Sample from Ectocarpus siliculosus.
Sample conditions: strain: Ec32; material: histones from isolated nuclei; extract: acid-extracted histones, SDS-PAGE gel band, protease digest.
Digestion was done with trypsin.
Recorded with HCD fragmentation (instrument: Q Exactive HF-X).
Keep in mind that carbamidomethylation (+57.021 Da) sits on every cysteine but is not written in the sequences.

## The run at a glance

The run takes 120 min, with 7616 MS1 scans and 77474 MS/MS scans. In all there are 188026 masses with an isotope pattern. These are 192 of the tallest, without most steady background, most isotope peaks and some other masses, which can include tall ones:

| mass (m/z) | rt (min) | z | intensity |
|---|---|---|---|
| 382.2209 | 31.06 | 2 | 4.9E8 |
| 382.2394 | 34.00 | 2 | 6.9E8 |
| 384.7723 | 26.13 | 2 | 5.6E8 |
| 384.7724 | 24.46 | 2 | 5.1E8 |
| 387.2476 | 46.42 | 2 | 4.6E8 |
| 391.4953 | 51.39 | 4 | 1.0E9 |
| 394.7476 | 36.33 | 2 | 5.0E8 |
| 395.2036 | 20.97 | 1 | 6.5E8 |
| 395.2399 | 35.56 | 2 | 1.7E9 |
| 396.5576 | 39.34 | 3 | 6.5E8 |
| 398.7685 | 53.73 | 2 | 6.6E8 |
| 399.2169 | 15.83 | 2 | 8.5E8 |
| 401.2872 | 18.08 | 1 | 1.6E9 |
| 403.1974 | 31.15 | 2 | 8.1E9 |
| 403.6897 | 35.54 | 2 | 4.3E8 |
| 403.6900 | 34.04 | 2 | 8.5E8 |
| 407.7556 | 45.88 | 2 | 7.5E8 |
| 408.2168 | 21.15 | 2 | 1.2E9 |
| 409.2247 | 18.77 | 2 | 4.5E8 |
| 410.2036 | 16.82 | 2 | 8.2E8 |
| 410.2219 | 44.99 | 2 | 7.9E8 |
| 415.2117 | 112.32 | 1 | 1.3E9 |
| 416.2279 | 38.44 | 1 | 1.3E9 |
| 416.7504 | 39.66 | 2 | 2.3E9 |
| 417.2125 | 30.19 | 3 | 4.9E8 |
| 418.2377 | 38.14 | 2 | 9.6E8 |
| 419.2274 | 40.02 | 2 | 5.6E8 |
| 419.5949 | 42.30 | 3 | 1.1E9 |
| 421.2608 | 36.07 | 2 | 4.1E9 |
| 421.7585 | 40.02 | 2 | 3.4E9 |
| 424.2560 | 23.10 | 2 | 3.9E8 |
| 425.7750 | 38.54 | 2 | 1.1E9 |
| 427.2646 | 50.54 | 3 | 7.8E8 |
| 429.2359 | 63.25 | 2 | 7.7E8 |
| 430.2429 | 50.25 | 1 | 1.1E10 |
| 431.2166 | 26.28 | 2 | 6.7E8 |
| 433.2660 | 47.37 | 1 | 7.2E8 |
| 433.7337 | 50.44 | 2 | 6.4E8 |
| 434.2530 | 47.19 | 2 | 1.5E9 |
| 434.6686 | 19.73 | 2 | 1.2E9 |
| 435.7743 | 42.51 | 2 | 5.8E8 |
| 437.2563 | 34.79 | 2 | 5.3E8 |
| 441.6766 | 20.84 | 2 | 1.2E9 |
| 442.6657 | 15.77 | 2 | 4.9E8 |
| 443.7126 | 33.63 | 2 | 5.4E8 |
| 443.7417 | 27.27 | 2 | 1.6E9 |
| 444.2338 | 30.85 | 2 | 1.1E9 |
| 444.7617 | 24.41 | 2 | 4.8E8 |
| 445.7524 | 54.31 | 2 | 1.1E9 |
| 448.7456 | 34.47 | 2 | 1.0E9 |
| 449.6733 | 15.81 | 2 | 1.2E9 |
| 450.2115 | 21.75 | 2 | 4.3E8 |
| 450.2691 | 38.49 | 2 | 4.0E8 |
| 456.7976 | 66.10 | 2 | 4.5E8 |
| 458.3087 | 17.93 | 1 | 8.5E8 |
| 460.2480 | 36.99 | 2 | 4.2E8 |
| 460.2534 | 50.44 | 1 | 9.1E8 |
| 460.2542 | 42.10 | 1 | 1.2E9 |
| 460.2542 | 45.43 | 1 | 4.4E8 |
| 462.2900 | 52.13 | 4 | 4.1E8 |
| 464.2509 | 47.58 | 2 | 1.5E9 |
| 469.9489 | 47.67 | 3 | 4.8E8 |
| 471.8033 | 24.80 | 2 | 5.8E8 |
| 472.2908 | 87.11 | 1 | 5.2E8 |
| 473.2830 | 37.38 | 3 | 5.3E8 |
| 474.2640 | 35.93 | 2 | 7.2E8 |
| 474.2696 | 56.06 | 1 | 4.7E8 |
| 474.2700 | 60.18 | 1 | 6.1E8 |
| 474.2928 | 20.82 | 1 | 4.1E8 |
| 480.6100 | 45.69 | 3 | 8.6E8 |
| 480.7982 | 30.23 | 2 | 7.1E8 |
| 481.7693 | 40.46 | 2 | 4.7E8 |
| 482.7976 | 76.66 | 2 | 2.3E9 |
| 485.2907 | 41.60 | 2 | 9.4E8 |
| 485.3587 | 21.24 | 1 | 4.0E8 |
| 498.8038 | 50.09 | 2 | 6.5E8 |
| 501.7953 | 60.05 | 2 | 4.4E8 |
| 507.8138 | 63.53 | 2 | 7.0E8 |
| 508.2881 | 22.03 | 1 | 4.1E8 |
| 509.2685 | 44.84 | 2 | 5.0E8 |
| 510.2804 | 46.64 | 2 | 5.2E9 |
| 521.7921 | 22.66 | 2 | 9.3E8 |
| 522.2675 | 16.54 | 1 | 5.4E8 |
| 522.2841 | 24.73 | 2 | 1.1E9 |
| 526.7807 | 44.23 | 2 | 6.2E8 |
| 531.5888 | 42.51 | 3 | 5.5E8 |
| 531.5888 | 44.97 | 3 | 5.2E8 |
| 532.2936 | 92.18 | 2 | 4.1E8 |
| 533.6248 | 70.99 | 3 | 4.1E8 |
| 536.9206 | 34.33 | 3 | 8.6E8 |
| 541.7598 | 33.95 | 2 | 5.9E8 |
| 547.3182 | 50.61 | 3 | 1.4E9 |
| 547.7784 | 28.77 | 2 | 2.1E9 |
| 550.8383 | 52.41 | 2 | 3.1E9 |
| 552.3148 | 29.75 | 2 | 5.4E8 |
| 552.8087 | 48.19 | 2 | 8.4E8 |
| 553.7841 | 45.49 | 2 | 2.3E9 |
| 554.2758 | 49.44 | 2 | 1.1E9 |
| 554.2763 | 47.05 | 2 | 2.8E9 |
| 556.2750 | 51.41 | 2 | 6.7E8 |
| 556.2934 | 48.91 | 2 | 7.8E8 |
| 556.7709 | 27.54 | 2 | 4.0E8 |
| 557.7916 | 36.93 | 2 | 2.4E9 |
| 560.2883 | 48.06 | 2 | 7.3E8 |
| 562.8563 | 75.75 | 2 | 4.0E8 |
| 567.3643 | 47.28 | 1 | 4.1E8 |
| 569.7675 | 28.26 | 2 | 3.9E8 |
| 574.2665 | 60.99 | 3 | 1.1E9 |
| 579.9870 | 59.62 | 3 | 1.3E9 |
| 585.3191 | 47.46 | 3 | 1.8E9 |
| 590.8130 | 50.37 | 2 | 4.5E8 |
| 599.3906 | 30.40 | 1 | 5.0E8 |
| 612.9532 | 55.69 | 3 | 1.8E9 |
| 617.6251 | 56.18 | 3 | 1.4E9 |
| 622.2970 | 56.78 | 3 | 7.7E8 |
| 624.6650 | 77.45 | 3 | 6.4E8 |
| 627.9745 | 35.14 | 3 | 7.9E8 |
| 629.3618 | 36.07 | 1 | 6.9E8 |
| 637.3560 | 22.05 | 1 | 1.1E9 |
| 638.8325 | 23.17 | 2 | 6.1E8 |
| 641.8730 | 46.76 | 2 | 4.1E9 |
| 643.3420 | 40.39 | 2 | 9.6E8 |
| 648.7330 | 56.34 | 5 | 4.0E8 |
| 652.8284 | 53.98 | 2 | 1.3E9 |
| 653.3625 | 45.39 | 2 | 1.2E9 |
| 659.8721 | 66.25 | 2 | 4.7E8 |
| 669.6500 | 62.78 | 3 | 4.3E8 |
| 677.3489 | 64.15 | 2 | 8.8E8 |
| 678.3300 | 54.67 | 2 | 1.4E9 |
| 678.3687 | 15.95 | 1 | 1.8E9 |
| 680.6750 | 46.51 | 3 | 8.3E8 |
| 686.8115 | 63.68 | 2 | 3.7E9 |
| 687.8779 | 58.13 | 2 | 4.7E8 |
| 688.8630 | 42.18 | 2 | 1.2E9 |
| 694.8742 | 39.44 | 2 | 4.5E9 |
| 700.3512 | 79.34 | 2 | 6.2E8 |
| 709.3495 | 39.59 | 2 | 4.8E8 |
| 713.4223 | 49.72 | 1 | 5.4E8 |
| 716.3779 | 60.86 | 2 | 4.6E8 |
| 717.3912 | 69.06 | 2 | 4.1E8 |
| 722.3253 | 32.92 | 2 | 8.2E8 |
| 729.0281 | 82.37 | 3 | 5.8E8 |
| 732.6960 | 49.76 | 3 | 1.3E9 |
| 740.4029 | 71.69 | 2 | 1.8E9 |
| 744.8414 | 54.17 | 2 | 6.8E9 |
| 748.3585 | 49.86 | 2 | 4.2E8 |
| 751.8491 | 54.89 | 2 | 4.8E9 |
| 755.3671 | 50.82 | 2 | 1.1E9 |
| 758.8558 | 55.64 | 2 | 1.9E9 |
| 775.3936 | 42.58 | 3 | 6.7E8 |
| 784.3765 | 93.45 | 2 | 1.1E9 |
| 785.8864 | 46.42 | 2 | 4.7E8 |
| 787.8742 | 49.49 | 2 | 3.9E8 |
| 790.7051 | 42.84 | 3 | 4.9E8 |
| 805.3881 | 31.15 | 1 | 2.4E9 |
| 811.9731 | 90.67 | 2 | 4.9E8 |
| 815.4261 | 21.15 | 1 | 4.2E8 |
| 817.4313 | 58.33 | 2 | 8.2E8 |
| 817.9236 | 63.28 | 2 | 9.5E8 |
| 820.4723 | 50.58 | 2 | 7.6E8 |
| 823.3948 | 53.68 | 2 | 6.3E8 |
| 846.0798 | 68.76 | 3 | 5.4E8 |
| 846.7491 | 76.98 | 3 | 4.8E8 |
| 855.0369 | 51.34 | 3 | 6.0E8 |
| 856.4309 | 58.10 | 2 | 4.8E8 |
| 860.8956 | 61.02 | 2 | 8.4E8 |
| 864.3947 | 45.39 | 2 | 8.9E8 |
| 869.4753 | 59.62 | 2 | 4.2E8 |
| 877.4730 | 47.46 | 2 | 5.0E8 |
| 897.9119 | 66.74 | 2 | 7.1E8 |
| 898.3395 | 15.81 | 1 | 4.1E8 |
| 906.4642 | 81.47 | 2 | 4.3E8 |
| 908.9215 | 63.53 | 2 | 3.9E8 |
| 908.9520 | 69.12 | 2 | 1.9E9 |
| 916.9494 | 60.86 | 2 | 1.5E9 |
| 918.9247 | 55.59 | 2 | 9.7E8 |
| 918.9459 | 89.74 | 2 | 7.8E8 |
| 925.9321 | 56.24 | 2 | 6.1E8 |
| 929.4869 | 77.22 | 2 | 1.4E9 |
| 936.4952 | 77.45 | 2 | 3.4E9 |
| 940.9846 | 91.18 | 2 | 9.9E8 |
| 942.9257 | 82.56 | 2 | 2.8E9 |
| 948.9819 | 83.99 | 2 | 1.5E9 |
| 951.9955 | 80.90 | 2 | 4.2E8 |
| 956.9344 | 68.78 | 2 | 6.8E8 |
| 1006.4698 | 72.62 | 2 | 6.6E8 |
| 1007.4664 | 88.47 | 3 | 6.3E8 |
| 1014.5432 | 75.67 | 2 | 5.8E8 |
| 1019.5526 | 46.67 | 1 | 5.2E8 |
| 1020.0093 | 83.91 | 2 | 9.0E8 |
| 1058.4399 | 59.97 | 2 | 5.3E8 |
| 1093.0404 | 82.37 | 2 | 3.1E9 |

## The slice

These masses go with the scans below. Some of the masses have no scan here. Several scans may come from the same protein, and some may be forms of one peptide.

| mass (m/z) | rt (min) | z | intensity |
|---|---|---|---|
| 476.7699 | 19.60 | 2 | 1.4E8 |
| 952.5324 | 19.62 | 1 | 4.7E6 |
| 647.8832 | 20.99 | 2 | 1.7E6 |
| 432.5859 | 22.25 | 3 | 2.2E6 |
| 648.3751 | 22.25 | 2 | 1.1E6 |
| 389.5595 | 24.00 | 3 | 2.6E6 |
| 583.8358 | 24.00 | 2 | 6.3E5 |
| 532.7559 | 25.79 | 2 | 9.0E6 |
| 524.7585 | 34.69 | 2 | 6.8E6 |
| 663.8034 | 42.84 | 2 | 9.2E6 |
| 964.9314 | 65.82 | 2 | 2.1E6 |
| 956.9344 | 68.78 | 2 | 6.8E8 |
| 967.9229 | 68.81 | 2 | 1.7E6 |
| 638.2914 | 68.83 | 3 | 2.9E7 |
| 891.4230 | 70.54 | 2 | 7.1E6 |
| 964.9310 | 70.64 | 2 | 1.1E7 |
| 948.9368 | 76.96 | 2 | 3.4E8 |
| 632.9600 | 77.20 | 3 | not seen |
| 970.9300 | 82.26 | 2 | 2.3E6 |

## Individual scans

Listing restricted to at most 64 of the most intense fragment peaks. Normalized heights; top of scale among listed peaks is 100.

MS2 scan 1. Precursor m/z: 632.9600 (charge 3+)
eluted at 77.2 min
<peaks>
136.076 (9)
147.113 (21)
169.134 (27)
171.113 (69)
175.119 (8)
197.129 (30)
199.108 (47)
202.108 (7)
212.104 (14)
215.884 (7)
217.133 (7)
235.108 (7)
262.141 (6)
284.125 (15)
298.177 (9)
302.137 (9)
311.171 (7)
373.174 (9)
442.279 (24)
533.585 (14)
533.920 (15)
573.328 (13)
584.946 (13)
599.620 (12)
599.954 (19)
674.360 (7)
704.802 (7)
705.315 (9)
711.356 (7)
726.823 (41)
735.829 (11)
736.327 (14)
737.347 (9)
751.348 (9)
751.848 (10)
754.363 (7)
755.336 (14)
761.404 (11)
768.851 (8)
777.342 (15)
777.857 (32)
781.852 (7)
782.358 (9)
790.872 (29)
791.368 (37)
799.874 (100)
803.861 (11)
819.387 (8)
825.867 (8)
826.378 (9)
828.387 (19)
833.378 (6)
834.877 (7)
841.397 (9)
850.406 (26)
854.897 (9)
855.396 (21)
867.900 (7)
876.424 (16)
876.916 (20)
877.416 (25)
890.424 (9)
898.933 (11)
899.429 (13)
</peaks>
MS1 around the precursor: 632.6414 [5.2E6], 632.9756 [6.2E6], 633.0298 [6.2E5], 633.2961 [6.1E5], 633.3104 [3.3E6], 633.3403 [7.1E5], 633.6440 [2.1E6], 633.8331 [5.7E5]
Possible sequences:
- DSVAVDFDTADSTMGPLR	high, 90%
From: Adhesin domain-containing protein (Esi_0024_0144, D8LJ91)
Fragment matches:
m/z 175.119: y1+
m/z 442.279: y4+
m/z 573.328: y5+
m/z 674.360: y6+
m/z 761.404: y7+
m/z 876.424: y8+
m/z 302.137: b3+
m/z 373.174: b4+
m/z 704.802: y13-NH3++
m/z 284.125: b3-H2O+

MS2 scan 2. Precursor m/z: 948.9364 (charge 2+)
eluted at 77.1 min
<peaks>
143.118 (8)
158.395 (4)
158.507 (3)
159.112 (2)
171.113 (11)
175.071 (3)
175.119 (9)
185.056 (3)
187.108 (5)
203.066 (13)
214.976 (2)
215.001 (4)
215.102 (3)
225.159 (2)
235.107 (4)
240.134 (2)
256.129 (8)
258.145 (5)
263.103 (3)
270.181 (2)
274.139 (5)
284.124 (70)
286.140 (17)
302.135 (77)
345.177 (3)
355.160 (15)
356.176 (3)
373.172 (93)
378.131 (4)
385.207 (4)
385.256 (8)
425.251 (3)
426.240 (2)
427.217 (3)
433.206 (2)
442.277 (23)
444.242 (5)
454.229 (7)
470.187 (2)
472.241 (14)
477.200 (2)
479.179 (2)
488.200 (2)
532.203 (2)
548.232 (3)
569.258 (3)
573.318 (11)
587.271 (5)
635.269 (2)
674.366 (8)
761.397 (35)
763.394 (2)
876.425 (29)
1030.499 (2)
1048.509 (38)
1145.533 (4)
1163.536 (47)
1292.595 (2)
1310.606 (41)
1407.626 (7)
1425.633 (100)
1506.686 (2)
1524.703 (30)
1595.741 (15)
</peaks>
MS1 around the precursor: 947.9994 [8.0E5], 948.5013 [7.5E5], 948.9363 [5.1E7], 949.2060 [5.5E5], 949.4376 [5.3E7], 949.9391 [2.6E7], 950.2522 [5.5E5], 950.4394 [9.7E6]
Same neutral mass as scan 1, at another charge and at about the same time. The peaks in common include that scan's b3+, b4+, y1+, y4+, y5+, y6+, y7+ and y8+.
Possible sequences:
- DSVAVDFDTADSTMGPLR	very high, 99%
From: Adhesin domain-containing protein (Esi_0024_0144, D8LJ91)
Fragment matches:
m/z 175.119: y1+
m/z 385.256: y3+
m/z 442.277: y4+
m/z 573.318: y5+
m/z 674.366: y6+
m/z 761.397: y7+
m/z 876.425: y8+
m/z 1048.509: y10+
m/z 1163.536: y11+
m/z 1310.606: y12+
m/z 1425.633: y13+
m/z 1524.703: y14+
m/z 1595.741: y15+
m/z 203.066: b2+
m/z 302.135: b3+
m/z 373.172: b4+
m/z 472.241: b5+
m/z 587.271: b6+
m/z 425.251: y4-NH3+
m/z 1030.499: y10-H2O+
m/z 1145.533: y11-H2O+
m/z 1292.595: y12-H2O+
m/z 1407.626: y13-H2O+
m/z 1506.686: y14-H2O+
m/z 185.056: b2-H2O+
m/z 284.124: b3-H2O+
m/z 355.160: b4-H2O+
m/z 454.229: b5-H2O+
m/z 569.258: b6-H2O+
m/z 175.071: a2+
m/z 274.139: a3+
m/z 345.177: a4+
m/z 444.242: a5+
m/z 143.118: internal VA-CO
m/z 159.112: internal SV-CO
m/z 171.113: internal VA
m/z 187.108: internal SV
m/z 215.102: internal VD
m/z 235.107: internal DF-CO
m/z 240.134: internal SVA-H2O
m/z 258.145: internal SVA
m/z 263.103: internal DF
m/z 270.181: internal VAV
m/z 286.140: internal AVD
m/z 378.131: internal DFD
m/z 385.207: internal VAVD
m/z 433.206: internal AVDF
m/z 477.200: internal VDFD
m/z 479.179: internal DFDT

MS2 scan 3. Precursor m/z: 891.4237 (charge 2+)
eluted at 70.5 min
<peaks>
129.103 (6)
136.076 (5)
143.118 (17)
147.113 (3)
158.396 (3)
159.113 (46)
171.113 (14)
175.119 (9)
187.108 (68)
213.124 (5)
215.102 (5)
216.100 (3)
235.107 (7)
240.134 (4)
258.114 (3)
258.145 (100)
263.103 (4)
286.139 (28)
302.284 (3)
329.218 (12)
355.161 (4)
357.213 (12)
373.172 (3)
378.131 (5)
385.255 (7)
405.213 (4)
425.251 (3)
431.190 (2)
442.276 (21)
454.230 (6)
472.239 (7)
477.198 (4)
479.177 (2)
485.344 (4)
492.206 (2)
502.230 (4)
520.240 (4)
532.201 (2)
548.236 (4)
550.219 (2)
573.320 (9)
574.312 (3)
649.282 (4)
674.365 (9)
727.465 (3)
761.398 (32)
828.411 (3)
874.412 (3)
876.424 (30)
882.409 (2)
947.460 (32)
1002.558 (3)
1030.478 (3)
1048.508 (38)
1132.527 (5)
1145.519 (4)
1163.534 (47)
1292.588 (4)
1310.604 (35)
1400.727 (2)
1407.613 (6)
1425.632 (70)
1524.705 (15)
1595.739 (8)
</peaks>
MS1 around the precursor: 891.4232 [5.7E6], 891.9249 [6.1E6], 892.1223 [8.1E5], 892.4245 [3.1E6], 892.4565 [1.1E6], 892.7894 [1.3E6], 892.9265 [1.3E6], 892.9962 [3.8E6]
Relative to scan 1, this peptide measures about 115.03 Da lighter. Shared peaks include scan 1's y1+, y4+, y5+, y6+, y7+ and y8+. Shifted by that mass: that scan's b3+ to 187.108 (b2+ here), b4+ to 258.145 (b3+ here).
Possible sequences:
- SVAVDFDTADSTMGPLR	very high, 99%
From: Adhesin domain-containing protein (Esi_0024_0144, D8LJ91)
Fragment matches:
m/z 175.119: y1+
m/z 385.255: y3+
m/z 442.276: y4+
m/z 573.320: y5+
m/z 674.365: y6+
m/z 761.398: y7+
m/z 876.424: y8+
m/z 947.460: y9+
m/z 1048.508: y10+
m/z 1163.534: y11+
m/z 1310.604: y12+
m/z 1425.632: y13+
m/z 1524.705: y14+
m/z 1595.739: y15+
m/z 187.108: b2+
m/z 258.145: b3+
m/z 357.213: b4+
m/z 472.239: b5+
m/z 425.251: y4-NH3+
m/z 1145.519: y11-H2O+
m/z 1292.588: y12-H2O+
m/z 1407.613: y13-H2O+
m/z 240.134: b3-H2O+
m/z 454.230: b5-H2O+
m/z 159.113: a2+
m/z 329.218: a4+
m/z 882.409: parent-H2O++
m/z 143.118: internal VA-CO
m/z 171.113: internal VA
m/z 215.102: internal VD
m/z 235.107: internal DF-CO
m/z 263.103: internal DF
m/z 286.139: internal AVD
m/z 378.131: internal DFD
m/z 477.198: internal VDFD
m/z 479.177: internal DFDT

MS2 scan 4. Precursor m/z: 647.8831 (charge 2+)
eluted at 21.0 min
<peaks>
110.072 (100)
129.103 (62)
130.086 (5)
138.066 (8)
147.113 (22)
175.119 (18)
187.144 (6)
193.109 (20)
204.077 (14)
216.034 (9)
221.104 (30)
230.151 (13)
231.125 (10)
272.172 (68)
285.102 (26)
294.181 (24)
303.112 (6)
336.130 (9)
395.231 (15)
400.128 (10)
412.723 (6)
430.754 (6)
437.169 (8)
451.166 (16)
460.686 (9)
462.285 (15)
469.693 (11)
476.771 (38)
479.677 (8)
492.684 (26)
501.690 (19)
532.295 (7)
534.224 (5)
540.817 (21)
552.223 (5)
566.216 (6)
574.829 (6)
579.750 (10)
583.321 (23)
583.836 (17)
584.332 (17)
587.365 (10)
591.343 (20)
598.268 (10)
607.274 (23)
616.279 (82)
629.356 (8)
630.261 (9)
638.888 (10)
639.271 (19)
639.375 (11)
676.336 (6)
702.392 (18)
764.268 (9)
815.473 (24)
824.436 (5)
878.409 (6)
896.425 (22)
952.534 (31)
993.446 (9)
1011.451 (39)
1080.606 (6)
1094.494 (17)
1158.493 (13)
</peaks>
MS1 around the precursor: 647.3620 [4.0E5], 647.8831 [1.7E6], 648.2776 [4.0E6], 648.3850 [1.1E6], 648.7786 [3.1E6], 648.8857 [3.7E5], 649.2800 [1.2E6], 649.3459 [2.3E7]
Possible sequences:
- ITKHLDLNGRK	very high, 99%
From: Adhesin domain-containing protein (Esi_0024_0144, D8LJ91)
Fragment matches:
m/z 147.113: y1+
m/z 587.365: y5+
m/z 294.181: y5++
m/z 702.392: y6+
m/z 815.473: y7+
m/z 952.534: y8+
m/z 476.771: y8++
m/z 540.817: y9++
m/z 591.343: y10++
m/z 574.829: b10++
m/z 129.103: y1-H2O+
m/z 130.086: y1-NH3+
m/z 462.285: b4-H2O+
m/z 187.144: a2+
m/z 638.888: parent-H2O++
m/z 639.375: parent-NH3++
m/z 110.072: imm H

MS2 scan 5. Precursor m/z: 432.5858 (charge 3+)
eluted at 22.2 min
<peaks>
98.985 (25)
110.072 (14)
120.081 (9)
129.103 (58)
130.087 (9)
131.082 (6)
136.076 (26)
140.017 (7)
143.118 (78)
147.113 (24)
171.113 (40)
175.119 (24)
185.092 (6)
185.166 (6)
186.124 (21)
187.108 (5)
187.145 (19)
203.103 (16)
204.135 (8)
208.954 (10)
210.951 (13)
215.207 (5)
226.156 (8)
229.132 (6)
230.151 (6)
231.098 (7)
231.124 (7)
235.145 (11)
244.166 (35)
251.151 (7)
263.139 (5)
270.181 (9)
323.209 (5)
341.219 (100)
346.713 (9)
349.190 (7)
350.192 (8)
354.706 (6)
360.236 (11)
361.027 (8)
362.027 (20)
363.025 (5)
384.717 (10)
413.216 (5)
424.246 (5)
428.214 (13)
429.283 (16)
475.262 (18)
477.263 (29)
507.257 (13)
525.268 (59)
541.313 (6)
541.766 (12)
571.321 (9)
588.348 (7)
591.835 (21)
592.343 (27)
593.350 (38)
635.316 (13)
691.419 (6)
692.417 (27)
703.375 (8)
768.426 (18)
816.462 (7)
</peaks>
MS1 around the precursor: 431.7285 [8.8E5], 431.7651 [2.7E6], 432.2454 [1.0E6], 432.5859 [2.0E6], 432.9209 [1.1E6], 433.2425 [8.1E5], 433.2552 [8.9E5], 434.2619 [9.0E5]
Against scan 4, the neutral mass is about 0.98 Da heavier. Shared peaks include that scan's y1+. Shifted by that mass, divided by the ion's charge: that scan's y5+ to 588.348, y6+ to 703.375, y7+ to 816.462, y8++ to 477.263, y9++ to 541.313.
Possible sequences:
- ITKHLDLN[+0.9840]GRK	high, 95%
From: Adhesin domain-containing protein (Esi_0024_0144, D8LJ91)
Fragment matches:
m/z 147.113: y1+
m/z 360.236: y3+
m/z 475.262: y4+
m/z 588.348: y5+
m/z 703.375: y6+
m/z 816.462: y7+
m/z 477.263: y8++
m/z 541.313: y9++
m/z 591.835: y10++
m/z 354.706: b6++
m/z 129.103: y1-H2O+
m/z 130.087: y1-NH3+
m/z 571.321: y5-NH3+
m/z 187.145: a2+
m/z 110.072: imm H

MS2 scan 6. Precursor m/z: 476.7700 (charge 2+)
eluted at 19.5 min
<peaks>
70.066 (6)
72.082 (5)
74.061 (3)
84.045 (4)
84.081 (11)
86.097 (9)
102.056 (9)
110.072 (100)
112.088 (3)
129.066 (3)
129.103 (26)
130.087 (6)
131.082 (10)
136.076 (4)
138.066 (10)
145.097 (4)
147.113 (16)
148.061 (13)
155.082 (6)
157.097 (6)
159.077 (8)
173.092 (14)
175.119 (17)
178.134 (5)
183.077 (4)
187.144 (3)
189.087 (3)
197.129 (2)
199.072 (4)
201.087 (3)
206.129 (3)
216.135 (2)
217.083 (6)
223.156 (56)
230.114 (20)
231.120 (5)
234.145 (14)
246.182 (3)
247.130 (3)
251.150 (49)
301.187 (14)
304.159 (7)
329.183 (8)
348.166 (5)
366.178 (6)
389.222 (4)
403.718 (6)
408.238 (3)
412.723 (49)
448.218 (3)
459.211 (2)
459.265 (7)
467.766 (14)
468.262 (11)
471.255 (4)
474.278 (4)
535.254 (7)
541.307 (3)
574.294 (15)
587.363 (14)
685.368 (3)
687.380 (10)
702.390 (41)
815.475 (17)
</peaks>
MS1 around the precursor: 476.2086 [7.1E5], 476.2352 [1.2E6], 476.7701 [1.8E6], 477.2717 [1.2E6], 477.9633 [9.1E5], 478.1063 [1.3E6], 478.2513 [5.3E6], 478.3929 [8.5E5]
Compared with scan 4, this peptide measures about 342.23 Da lighter. The peaks in common include that scan's y1+, y5+, y6+ and y7+. Moved by the same mass, divided by the ion's charge: scan 4's b10++ to 403.718 (b7++ here).
Possible sequences:
- HLDLNGRK	very high, 99%
From: Adhesin domain-containing protein (Esi_0024_0144, D8LJ91)
Fragment matches:
m/z 147.113: y1+
m/z 474.278: y4+
m/z 587.363: y5+
m/z 702.390: y6+
m/z 815.475: y7+
m/z 408.238: y7++
m/z 251.150: b2+
m/z 366.178: b3+
m/z 403.718: b7++
m/z 129.103: y1-H2O+
m/z 130.087: y1-NH3+
m/z 685.368: y6-NH3+
m/z 348.166: b3-H2O+
m/z 223.156: a2+
m/z 467.766: parent-H2O++
m/z 468.262: parent-NH3++
m/z 84.081: imm K-NH3
m/z 86.097: imm L/I
m/z 110.072: imm H
m/z 112.088: imm R-NH3

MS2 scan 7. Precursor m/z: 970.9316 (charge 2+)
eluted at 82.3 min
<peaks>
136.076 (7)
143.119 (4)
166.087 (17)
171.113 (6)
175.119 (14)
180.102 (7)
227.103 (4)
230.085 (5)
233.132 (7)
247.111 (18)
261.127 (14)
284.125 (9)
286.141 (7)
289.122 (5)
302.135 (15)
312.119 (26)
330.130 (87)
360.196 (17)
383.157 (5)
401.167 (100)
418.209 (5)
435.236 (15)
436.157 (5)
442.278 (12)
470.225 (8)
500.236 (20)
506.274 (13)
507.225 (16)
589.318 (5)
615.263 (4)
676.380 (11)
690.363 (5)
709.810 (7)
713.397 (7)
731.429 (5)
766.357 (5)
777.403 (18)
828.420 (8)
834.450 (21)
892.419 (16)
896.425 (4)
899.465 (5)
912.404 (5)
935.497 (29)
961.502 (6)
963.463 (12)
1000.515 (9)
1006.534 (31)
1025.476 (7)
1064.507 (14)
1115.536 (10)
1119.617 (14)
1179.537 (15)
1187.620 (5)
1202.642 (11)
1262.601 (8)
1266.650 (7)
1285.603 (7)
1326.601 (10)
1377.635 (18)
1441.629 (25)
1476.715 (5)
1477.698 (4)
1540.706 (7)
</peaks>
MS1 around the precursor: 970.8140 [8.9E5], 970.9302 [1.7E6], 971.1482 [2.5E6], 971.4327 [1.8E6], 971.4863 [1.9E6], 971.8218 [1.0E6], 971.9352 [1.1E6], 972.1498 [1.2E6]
Possible sequences:
- [+27.9949]-DSVAVDFDTADSTM[+15.9949]GPLR	high, 85%
- something unlisted	very low, 15%
From: Adhesin domain-containing protein (Esi_0024_0144, D8LJ91)
Fragment matches:
m/z 175.119: y1+
m/z 442.278: y4+
m/z 589.318: y5+
m/z 690.363: y6+
m/z 892.419: y8+
m/z 963.463: y9+
m/z 1064.507: y10+
m/z 1179.537: y11+
m/z 1326.601: y12+
m/z 1441.629: y13+
m/z 1540.706: y14+
m/z 330.130: b3+
m/z 401.167: b4+
m/z 500.236: b5+
m/z 615.263: b6+
m/z 713.397: y7-CH4SO+
m/z 828.420: y8-CH4SO+
m/z 899.465: y9-CH4SO+
m/z 1115.536: y11-CH4SO+
m/z 1262.601: y12-CH4SO+
m/z 1377.635: y13-CH4SO+
m/z 312.119: b3-H2O+
m/z 383.157: b4-H2O+
m/z 302.135: a3+
m/z 143.119: internal VA-CO
m/z 171.113: internal VA
m/z 286.141: internal AVD

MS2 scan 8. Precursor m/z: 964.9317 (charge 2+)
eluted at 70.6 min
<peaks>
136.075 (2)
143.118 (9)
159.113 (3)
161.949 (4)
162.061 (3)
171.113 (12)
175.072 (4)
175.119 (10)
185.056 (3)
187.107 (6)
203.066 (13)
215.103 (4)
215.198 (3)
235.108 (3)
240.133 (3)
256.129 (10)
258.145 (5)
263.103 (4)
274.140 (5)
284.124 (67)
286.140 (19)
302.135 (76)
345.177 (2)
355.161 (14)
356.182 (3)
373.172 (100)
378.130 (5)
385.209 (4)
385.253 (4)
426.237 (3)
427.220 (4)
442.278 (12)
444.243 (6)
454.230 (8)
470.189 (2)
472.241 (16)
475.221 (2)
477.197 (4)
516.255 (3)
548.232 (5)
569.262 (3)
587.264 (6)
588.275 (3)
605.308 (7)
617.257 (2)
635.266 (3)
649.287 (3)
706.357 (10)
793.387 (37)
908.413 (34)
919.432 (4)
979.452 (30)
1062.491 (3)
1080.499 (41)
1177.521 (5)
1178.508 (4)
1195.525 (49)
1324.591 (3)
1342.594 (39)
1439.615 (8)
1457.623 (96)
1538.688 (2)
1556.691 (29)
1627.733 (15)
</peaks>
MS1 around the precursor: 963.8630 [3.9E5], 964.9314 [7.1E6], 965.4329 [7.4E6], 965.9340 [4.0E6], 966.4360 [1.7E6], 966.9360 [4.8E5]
Relative to scan 2, this peptide measures about 31.99 Da heavier. Shared peaks include scan 2's b2+, b3+, b4+, b5+, b6+, y1+, y3+ and y4+. Moved by the same mass: scan 2's y5+ to 605.308, y6+ to 706.357, y7+ to 793.387, y8+ to 908.413, y10+ to 1080.499.
Possible sequences:
- DSVAVDFDTADSTM[+31.9898]GPLR	high, 90%
From: Adhesin domain-containing protein (Esi_0024_0144, D8LJ91)
Fragment matches:
m/z 175.119: y1+
m/z 385.253: y3+
m/z 442.278: y4+
m/z 605.308: y5+
m/z 706.357: y6+
m/z 793.387: y7+
m/z 908.413: y8+
m/z 979.452: y9+
m/z 1080.499: y10+
m/z 1195.525: y11+
m/z 1342.594: y12+
m/z 1457.623: y13+
m/z 1556.691: y14+
m/z 1627.733: y15+
m/z 203.066: b2+
m/z 302.135: b3+
m/z 373.172: b4+
m/z 472.241: b5+
m/z 587.264: b6+
m/z 588.275: y5-NH3+
m/z 1062.491: y10-H2O+
m/z 1177.521: y11-H2O+
m/z 1178.508: y11-NH3+
m/z 1324.591: y12-H2O+
m/z 1439.615: y13-H2O+
m/z 1538.688: y14-H2O+
m/z 185.056: b2-H2O+
m/z 284.124: b3-H2O+
m/z 355.161: b4-H2O+
m/z 454.230: b5-H2O+
m/z 569.262: b6-H2O+
m/z 175.072: a2+
m/z 274.140: a3+
m/z 345.177: a4+
m/z 444.243: a5+
m/z 143.118: internal VA-CO
m/z 159.113: internal SV-CO
m/z 171.113: internal VA
m/z 187.107: internal SV
m/z 215.103: internal VD
m/z 235.108: internal DF-CO
m/z 240.133: internal SVA-H2O
m/z 258.145: internal SVA
m/z 263.103: internal DF
m/z 286.140: internal AVD
m/z 378.130: internal DFD
m/z 385.209: internal VAVD
m/z 477.197: internal VDFD

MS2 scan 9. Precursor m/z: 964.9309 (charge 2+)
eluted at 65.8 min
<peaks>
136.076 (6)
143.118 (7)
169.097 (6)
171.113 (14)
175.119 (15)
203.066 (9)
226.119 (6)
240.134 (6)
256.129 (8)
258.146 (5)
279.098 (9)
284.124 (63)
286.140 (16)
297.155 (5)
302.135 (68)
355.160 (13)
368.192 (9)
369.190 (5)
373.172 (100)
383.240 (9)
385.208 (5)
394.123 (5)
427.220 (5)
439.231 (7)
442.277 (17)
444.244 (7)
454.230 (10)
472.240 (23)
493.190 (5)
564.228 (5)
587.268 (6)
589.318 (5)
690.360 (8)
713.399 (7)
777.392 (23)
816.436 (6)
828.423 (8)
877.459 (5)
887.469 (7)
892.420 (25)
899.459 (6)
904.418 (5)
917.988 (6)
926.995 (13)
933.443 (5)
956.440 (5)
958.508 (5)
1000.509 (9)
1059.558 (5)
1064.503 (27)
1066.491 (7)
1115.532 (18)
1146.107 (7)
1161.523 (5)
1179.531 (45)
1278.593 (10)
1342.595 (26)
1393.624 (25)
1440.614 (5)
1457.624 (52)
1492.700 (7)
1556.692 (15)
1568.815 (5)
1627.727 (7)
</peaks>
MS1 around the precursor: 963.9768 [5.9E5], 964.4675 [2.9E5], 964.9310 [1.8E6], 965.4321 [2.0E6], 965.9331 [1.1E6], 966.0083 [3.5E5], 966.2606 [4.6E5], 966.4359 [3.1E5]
Possible sequences:
- DSVAVDFDTADSTM[+31.9898]GPLR	very low, 35%
- something unlisted	moderate, 65%
From: Adhesin domain-containing protein (Esi_0024_0144, D8LJ91), if the peptide is right
Fragment matches:
m/z 175.119: y1+
m/z 442.277: y4+
m/z 1342.595: y12+
m/z 1457.624: y13+
m/z 1556.692: y14+
m/z 1627.727: y15+
m/z 203.066: b2+
m/z 302.135: b3+
m/z 373.172: b4+
m/z 472.240: b5+
m/z 587.268: b6+
m/z 284.124: b3-H2O+
m/z 355.160: b4-H2O+
m/z 454.230: b5-H2O+
m/z 444.244: a5+
m/z 143.118: internal VA-CO
m/z 171.113: internal VA
m/z 240.134: internal SVA-H2O
m/z 258.146: internal SVA
m/z 286.140: internal AVD
m/z 385.208: internal VAVD

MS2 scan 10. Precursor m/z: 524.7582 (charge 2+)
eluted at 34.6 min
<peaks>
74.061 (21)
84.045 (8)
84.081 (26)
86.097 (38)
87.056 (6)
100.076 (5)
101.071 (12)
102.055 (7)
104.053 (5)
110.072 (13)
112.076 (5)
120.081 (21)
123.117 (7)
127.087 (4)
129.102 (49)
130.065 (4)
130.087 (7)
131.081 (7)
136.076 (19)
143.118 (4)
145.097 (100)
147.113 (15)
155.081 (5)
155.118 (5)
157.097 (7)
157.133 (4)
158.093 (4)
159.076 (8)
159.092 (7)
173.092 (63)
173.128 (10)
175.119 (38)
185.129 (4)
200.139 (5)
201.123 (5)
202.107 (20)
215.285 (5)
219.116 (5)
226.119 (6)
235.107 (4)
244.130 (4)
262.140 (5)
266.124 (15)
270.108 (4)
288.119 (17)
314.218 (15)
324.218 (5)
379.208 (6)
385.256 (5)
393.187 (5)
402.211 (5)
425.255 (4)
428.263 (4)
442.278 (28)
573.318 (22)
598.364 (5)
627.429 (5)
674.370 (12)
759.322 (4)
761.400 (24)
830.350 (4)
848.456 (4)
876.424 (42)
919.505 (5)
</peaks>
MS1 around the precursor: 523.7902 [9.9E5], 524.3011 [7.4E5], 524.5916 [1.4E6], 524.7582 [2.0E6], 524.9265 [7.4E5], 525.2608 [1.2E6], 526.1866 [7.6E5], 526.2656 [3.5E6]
Relative to scan 3, the neutral mass is about 733.33 Da lighter. The peaks in common include scan 3's y1+, y3+, y4+, y5+, y6+, y7+ and y8+.
Possible sequences:
- TADSTMGPLR	very high, 99%
From: Adhesin domain-containing protein (Esi_0024_0144, D8LJ91)
Fragment matches:
m/z 175.119: y1+
m/z 385.256: y3+
m/z 442.278: y4+
m/z 573.318: y5+
m/z 674.370: y6+
m/z 761.400: y7+
m/z 876.424: y8+
m/z 173.092: b2+
m/z 288.119: b3+
m/z 158.093: y1-NH3+
m/z 425.255: y4-NH3+
m/z 155.081: b2-H2O+
m/z 270.108: b3-H2O+
m/z 74.061: a1+
m/z 145.097: a2+
m/z 86.097: imm L/I
m/z 104.053: imm M

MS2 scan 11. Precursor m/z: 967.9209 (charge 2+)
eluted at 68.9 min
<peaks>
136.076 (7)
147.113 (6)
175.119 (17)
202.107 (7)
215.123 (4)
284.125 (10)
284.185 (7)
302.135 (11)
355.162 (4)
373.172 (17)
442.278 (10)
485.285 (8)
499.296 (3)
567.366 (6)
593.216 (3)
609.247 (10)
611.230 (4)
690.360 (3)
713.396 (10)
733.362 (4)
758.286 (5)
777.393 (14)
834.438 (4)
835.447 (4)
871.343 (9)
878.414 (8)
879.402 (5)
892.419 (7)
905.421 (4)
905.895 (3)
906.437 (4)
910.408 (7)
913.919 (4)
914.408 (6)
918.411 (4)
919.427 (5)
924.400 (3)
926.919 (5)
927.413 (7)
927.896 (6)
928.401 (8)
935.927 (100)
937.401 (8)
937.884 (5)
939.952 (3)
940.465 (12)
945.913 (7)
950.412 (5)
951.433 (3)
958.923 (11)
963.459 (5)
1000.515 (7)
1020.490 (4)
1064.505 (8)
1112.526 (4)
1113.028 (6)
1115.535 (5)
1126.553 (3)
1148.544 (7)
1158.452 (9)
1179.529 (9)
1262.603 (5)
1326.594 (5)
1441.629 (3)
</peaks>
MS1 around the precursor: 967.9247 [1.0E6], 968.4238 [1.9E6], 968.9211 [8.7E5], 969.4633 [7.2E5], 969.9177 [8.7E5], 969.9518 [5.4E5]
Relative to scan 7, this peptide measures about 6.02 Da lighter. Shared peaks include that scan's y1+, y4+, y6+, y8+, y9+, y10+, y11+ and y12+. Moved by the same mass: that scan's b6+ to 609.247.
Possible sequences:
- DSVAVDFDTADSTM[+15.9949]GPLR and a sodium ion in place of a proton (+21.982 Da), position not fixed by the fragments	high, 90%
From: Adhesin domain-containing protein (Esi_0024_0144, D8LJ91)
Fragment matches:
m/z 175.119: y1+
m/z 442.278: y4+
m/z 690.360: y6+
m/z 777.393: y7+
m/z 892.419: y8+
m/z 963.459: y9+
m/z 1064.505: y10+
m/z 1179.529: y11+
m/z 1326.594: y12+
m/z 910.408: y17++
m/z 302.135: b3+
m/z 373.172: b4+
m/z 609.247: b6+
m/z 871.343: b8+
m/z 1158.452: b11+
m/z 713.396: y7-CH4SO+
m/z 1115.535: y11-CH4SO+
m/z 1262.603: y12-CH4SO+
m/z 878.414: y17-CH4SO++
m/z 284.125: b3-H2O+
m/z 355.162: b4-H2O+
m/z 935.927: parent-CH4SO++
m/z 958.923: parent-H2O++

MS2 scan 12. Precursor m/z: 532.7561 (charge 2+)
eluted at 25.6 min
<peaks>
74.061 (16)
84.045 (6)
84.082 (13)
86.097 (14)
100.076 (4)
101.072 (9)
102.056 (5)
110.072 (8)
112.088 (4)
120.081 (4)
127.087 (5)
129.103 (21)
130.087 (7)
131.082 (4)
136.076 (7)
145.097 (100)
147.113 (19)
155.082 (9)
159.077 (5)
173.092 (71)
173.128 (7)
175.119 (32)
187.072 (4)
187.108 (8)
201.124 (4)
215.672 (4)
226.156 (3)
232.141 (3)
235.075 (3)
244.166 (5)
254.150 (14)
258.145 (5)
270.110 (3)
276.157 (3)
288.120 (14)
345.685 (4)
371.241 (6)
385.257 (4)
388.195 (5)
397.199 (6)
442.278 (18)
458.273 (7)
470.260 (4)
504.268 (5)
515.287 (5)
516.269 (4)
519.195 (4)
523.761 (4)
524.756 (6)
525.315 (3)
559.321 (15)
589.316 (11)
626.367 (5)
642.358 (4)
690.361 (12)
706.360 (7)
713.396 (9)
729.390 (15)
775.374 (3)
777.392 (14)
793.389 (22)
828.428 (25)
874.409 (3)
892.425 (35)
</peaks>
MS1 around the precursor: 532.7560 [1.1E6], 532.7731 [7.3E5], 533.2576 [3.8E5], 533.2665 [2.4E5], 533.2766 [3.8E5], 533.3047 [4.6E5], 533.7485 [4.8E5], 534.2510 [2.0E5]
Compared with scan 10, the neutral mass is about 16.00 Da heavier. Shared peaks include that scan's b2+, b3+, y1+, y3+ and y4+. Shifted by that mass: that scan's y5+ to 589.316, y6+ to 690.361, y7+ to 777.392, y8+ to 892.425.
Possible sequences:
- TADSTM[+15.9949]GPLR	very high, 99%
From: Adhesin domain-containing protein (Esi_0024_0144, D8LJ91)
Fragment matches:
m/z 175.119: y1+
m/z 385.257: y3+
m/z 442.278: y4+
m/z 589.316: y5+
m/z 690.361: y6+
m/z 345.685: y6++
m/z 777.392: y7+
m/z 892.425: y8+
m/z 173.092: b2+
m/z 288.120: b3+
m/z 525.315: y5-CH4SO+
m/z 626.367: y6-CH4SO+
m/z 713.396: y7-CH4SO+
m/z 828.428: y8-CH4SO+
m/z 874.409: y8-H2O+
m/z 155.082: b2-H2O+
m/z 270.110: b3-H2O+
m/z 74.061: a1+
m/z 145.097: a2+
m/z 159.077: internal AD-CO
m/z 187.072: internal AD
m/z 86.097: imm L/I
m/z 112.088: imm R-NH3

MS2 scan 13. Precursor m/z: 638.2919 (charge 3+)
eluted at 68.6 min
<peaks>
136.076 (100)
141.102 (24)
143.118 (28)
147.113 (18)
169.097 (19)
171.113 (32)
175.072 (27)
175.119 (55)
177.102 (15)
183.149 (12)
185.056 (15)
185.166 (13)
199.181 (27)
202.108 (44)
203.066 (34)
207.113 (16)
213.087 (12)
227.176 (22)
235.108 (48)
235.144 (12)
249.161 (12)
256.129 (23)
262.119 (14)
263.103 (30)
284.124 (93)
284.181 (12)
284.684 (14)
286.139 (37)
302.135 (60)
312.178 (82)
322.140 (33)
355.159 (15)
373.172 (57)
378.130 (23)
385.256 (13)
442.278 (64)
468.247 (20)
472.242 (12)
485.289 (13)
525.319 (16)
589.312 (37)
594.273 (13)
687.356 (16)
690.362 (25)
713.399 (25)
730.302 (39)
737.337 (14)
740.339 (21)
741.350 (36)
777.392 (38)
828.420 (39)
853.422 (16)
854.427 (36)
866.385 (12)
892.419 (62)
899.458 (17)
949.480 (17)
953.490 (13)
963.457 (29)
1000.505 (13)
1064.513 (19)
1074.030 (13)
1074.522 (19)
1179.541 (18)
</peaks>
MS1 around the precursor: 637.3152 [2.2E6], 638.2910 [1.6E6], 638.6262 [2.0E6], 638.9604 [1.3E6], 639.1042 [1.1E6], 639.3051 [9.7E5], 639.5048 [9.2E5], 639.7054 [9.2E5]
Compared with scan 2, this peptide measures about 16.00 Da heavier. The peaks in common include that scan's b2+, b3+, b4+, b5+, y1+, y3+ and y4+. Moved by the same mass: that scan's y5+ to 589.312, y6+ to 690.362, y7+ to 777.392, y8+ to 892.419, y10+ to 1064.513.
Possible sequences:
- DSVAVDFDTADSTM[+15.9949]GPLR	very high, 99%
From: Adhesin domain-containing protein (Esi_0024_0144, D8LJ91)
Fragment matches:
m/z 175.119: y1+
m/z 385.256: y3+
m/z 442.278: y4+
m/z 589.312: y5+
m/z 690.362: y6+
m/z 777.392: y7+
m/z 892.419: y8+
m/z 963.457: y9+
m/z 1064.513: y10+
m/z 1179.541: y11+
m/z 203.066: b2+
m/z 302.135: b3+
m/z 373.172: b4+
m/z 472.242: b5+
m/z 525.319: y5-CH4SO+
m/z 713.399: y7-CH4SO+
m/z 828.420: y8-CH4SO+
m/z 899.458: y9-CH4SO+
m/z 1000.505: y10-CH4SO+
m/z 185.056: b2-H2O+
m/z 284.124: b3-H2O+
m/z 355.159: b4-H2O+
m/z 175.072: a2+
m/z 286.139: internal AVD
m/z 378.130: internal DFD

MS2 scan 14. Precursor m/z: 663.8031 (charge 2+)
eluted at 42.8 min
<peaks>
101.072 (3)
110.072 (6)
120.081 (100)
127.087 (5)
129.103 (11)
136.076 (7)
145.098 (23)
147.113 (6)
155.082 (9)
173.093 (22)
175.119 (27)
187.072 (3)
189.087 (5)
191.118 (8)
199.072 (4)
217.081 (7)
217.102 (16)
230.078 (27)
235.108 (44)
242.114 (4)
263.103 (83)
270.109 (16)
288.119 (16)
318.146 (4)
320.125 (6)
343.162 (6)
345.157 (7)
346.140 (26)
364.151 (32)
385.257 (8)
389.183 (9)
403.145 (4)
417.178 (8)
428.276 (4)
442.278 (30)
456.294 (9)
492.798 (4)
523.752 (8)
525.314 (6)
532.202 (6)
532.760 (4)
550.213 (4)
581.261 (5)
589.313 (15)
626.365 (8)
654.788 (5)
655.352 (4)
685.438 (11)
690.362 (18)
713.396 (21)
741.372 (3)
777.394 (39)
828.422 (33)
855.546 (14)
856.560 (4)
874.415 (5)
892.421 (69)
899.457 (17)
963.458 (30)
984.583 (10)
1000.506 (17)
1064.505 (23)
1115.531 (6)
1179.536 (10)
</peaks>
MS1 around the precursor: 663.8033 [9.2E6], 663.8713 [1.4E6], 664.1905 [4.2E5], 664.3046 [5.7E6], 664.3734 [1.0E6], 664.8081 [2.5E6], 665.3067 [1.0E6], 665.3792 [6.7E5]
Compared with scan 12, the neutral mass is about 262.09 Da heavier. Shared peaks include that scan's y1+, y3+, y4+, y5+, y6+, y7+ and y8+. Moved by the same mass: scan 12's b3+ to 550.213 (b5+ here).
Possible sequences:
- FDTADSTM[+15.9949]GPLR	very high, 99%
From: Adhesin domain-containing protein (Esi_0024_0144, D8LJ91)
Fragment matches:
m/z 175.119: y1+
m/z 385.257: y3+
m/z 442.278: y4+
m/z 589.313: y5+
m/z 690.362: y6+
m/z 777.394: y7+
m/z 892.421: y8+
m/z 963.458: y9+
m/z 1064.505: y10+
m/z 532.760: y10++
m/z 1179.536: y11+
m/z 263.103: b2+
m/z 364.151: b3+
m/z 550.213: b5+
m/z 525.314: y5-CH4SO+
m/z 626.365: y6-CH4SO+
m/z 713.396: y7-CH4SO+
m/z 828.422: y8-CH4SO+
m/z 874.415: y8-H2O+
m/z 899.457: y9-CH4SO+
m/z 1000.506: y10-CH4SO+
m/z 523.752: y10-H2O++
m/z 1115.531: y11-CH4SO+
m/z 581.261: y11-H2O++
m/z 346.140: b3-H2O+
m/z 417.178: b4-H2O+
m/z 532.202: b5-H2O+
m/z 235.108: a2+
m/z 127.087: internal GP-CO
m/z 145.098: internal TA-CO
m/z 155.082: internal GP
m/z 173.093: internal TA
m/z 187.072: internal AD
m/z 189.087: internal ST
m/z 199.072: internal DT-H2O
m/z 217.081: internal DT
m/z 270.109: internal DTA-H2O
m/z 288.119: internal DTA
m/z 403.145: internal DTAD
m/z 120.081: imm F

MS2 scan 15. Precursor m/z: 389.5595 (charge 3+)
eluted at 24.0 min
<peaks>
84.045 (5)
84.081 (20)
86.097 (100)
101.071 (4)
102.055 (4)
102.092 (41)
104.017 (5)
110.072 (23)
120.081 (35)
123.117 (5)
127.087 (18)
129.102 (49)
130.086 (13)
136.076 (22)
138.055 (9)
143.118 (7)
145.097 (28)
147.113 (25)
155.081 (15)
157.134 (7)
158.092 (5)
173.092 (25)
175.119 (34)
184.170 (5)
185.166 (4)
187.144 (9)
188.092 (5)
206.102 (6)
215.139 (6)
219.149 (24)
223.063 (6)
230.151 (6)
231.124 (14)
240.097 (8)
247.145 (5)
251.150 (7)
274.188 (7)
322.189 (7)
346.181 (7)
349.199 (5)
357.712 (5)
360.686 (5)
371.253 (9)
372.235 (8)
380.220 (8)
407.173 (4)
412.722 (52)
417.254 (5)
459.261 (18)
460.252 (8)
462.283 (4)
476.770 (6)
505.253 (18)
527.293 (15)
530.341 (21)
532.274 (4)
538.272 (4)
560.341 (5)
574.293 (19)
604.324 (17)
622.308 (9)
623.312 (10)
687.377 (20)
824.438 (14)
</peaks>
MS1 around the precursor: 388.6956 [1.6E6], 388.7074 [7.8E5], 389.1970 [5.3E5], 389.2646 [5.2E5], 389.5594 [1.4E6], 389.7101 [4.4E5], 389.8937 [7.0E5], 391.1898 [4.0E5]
Compared with scan 4, this peptide measures about 128.09 Da lighter. Shifted by that mass, divided by the ion's charge: that scan's y6+ to 574.293 (y5+ here), y7+ to 687.377 (y6+ here), y8+ to 824.438 (y7+ here), y8++ to 412.722 (y7++ here), y9++ to 476.770 (y8++ here).
Possible sequences:
- ITKHLDLNGR	very high, 99%
From: Adhesin domain-containing protein (Esi_0024_0144, D8LJ91)
Fragment matches:
m/z 175.119: y1+
m/z 346.181: y3+
m/z 574.293: y5+
m/z 687.377: y6+
m/z 824.438: y7+
m/z 412.722: y7++
m/z 476.770: y8++
m/z 527.293: y9++
m/z 215.139: b2+
m/z 158.092: y1-NH3+
m/z 462.283: b4-H2O+
m/z 187.144: a2+
m/z 84.081: imm K-NH3
m/z 86.097: imm L/I
m/z 110.072: imm H

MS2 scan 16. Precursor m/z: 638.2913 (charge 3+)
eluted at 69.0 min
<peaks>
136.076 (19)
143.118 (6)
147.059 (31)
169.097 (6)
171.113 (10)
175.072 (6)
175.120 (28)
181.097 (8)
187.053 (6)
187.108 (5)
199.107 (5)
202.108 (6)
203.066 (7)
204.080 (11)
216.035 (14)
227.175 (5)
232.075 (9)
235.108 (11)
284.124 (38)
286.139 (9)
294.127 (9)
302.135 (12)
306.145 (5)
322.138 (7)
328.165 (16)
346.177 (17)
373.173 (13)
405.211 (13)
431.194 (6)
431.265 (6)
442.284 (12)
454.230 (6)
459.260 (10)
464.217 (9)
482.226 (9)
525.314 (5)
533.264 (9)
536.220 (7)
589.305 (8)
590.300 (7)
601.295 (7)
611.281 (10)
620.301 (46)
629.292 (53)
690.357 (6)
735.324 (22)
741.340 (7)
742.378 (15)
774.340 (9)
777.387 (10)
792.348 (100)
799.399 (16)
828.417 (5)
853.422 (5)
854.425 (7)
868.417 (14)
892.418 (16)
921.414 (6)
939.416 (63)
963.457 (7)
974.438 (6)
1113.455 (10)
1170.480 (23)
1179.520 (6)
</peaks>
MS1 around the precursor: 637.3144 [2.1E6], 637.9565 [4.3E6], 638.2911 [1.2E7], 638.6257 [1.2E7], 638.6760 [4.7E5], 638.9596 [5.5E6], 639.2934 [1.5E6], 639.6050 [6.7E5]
Same precursor as scan 13 and at about the same time. The peaks in common include that scan's y1+, y4+, y5+, y6+, y7+, y8+, y9+ and y11+.
Possible sequences:
- DSVAVDFDTADSTM[+15.9949]GPLR	very high, 99%
From: Adhesin domain-containing protein (Esi_0024_0144, D8LJ91)
Fragment matches:
m/z 175.120: y1+
m/z 442.284: y4+
m/z 589.305: y5+
m/z 690.357: y6+
m/z 777.387: y7+
m/z 892.418: y8+
m/z 963.457: y9+
m/z 482.226: y9++
m/z 1179.520: y11+
m/z 203.066: b2+
m/z 302.135: b3+
m/z 373.173: b4+
m/z 525.314: y5-CH4SO+
m/z 828.417: y8-CH4SO+
m/z 284.124: b3-H2O+
m/z 454.230: b5-H2O+
m/z 175.072: a2+
m/z 286.139: internal AVD

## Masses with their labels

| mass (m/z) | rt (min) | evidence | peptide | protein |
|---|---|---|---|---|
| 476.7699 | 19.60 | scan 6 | HLDLNGRK | Adhesin domain-containing protein (D8LJ91) |
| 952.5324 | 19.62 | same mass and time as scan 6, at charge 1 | HLDLNGRK | Adhesin domain-containing protein (D8LJ91) |
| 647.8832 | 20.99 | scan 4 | ITKHLDLNGRK | Adhesin domain-containing protein (D8LJ91) |
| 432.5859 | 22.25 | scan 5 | ITKHLDLN[+0.9840]GRK | Adhesin domain-containing protein (D8LJ91) |
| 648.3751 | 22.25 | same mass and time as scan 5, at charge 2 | ITKHLDLN[+0.9840]GRK | Adhesin domain-containing protein (D8LJ91) |
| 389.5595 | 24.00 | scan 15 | ITKHLDLNGR | Adhesin domain-containing protein (D8LJ91) |
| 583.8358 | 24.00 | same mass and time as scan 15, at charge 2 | ITKHLDLNGR | Adhesin domain-containing protein (D8LJ91) |
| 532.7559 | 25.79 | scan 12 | TADSTM[+15.9949]GPLR | Adhesin domain-containing protein (D8LJ91) |
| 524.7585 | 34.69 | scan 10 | TADSTMGPLR | Adhesin domain-containing protein (D8LJ91) |
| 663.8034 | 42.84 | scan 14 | FDTADSTM[+15.9949]GPLR | Adhesin domain-containing protein (D8LJ91) |
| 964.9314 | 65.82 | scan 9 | DSVAVDFDTADSTM[+31.9898]GPLR (only a guess) | Adhesin domain-containing protein (D8LJ91), if the peptide is right |
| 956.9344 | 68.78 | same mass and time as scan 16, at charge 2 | DSVAVDFDTADSTM[+15.9949]GPLR | Adhesin domain-containing protein (D8LJ91) |
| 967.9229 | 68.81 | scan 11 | DSVAVDFDTADSTM[+15.9949]GPLR with a sodium ion in place of a proton (+21.982 Da); the site is not settled | Adhesin domain-containing protein (D8LJ91) |
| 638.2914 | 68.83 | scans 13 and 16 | DSVAVDFDTADSTM[+15.9949]GPLR | Adhesin domain-containing protein (D8LJ91) |
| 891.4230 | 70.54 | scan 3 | SVAVDFDTADSTMGPLR | Adhesin domain-containing protein (D8LJ91) |
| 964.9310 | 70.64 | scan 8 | DSVAVDFDTADSTM[+31.9898]GPLR | Adhesin domain-containing protein (D8LJ91) |
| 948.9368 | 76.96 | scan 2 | DSVAVDFDTADSTMGPLR | Adhesin domain-containing protein (D8LJ91) |
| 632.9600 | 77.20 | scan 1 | DSVAVDFDTADSTMGPLR | Adhesin domain-containing protein (D8LJ91) |
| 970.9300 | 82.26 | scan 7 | [+27.9949]-DSVAVDFDTADSTM[+15.9949]GPLR | Adhesin domain-containing protein (D8LJ91) |

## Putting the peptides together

- Scans 1, 2, 3, 4, 5, 6, 7, 8, 10, 11, 12, 13, 14, 15 and 16: 7 peptides of Adhesin domain-containing protein (Esi_0024_0144, D8LJ91). These scans cover residues 142-170 of its 292 residues. Scan 9 may belong here too.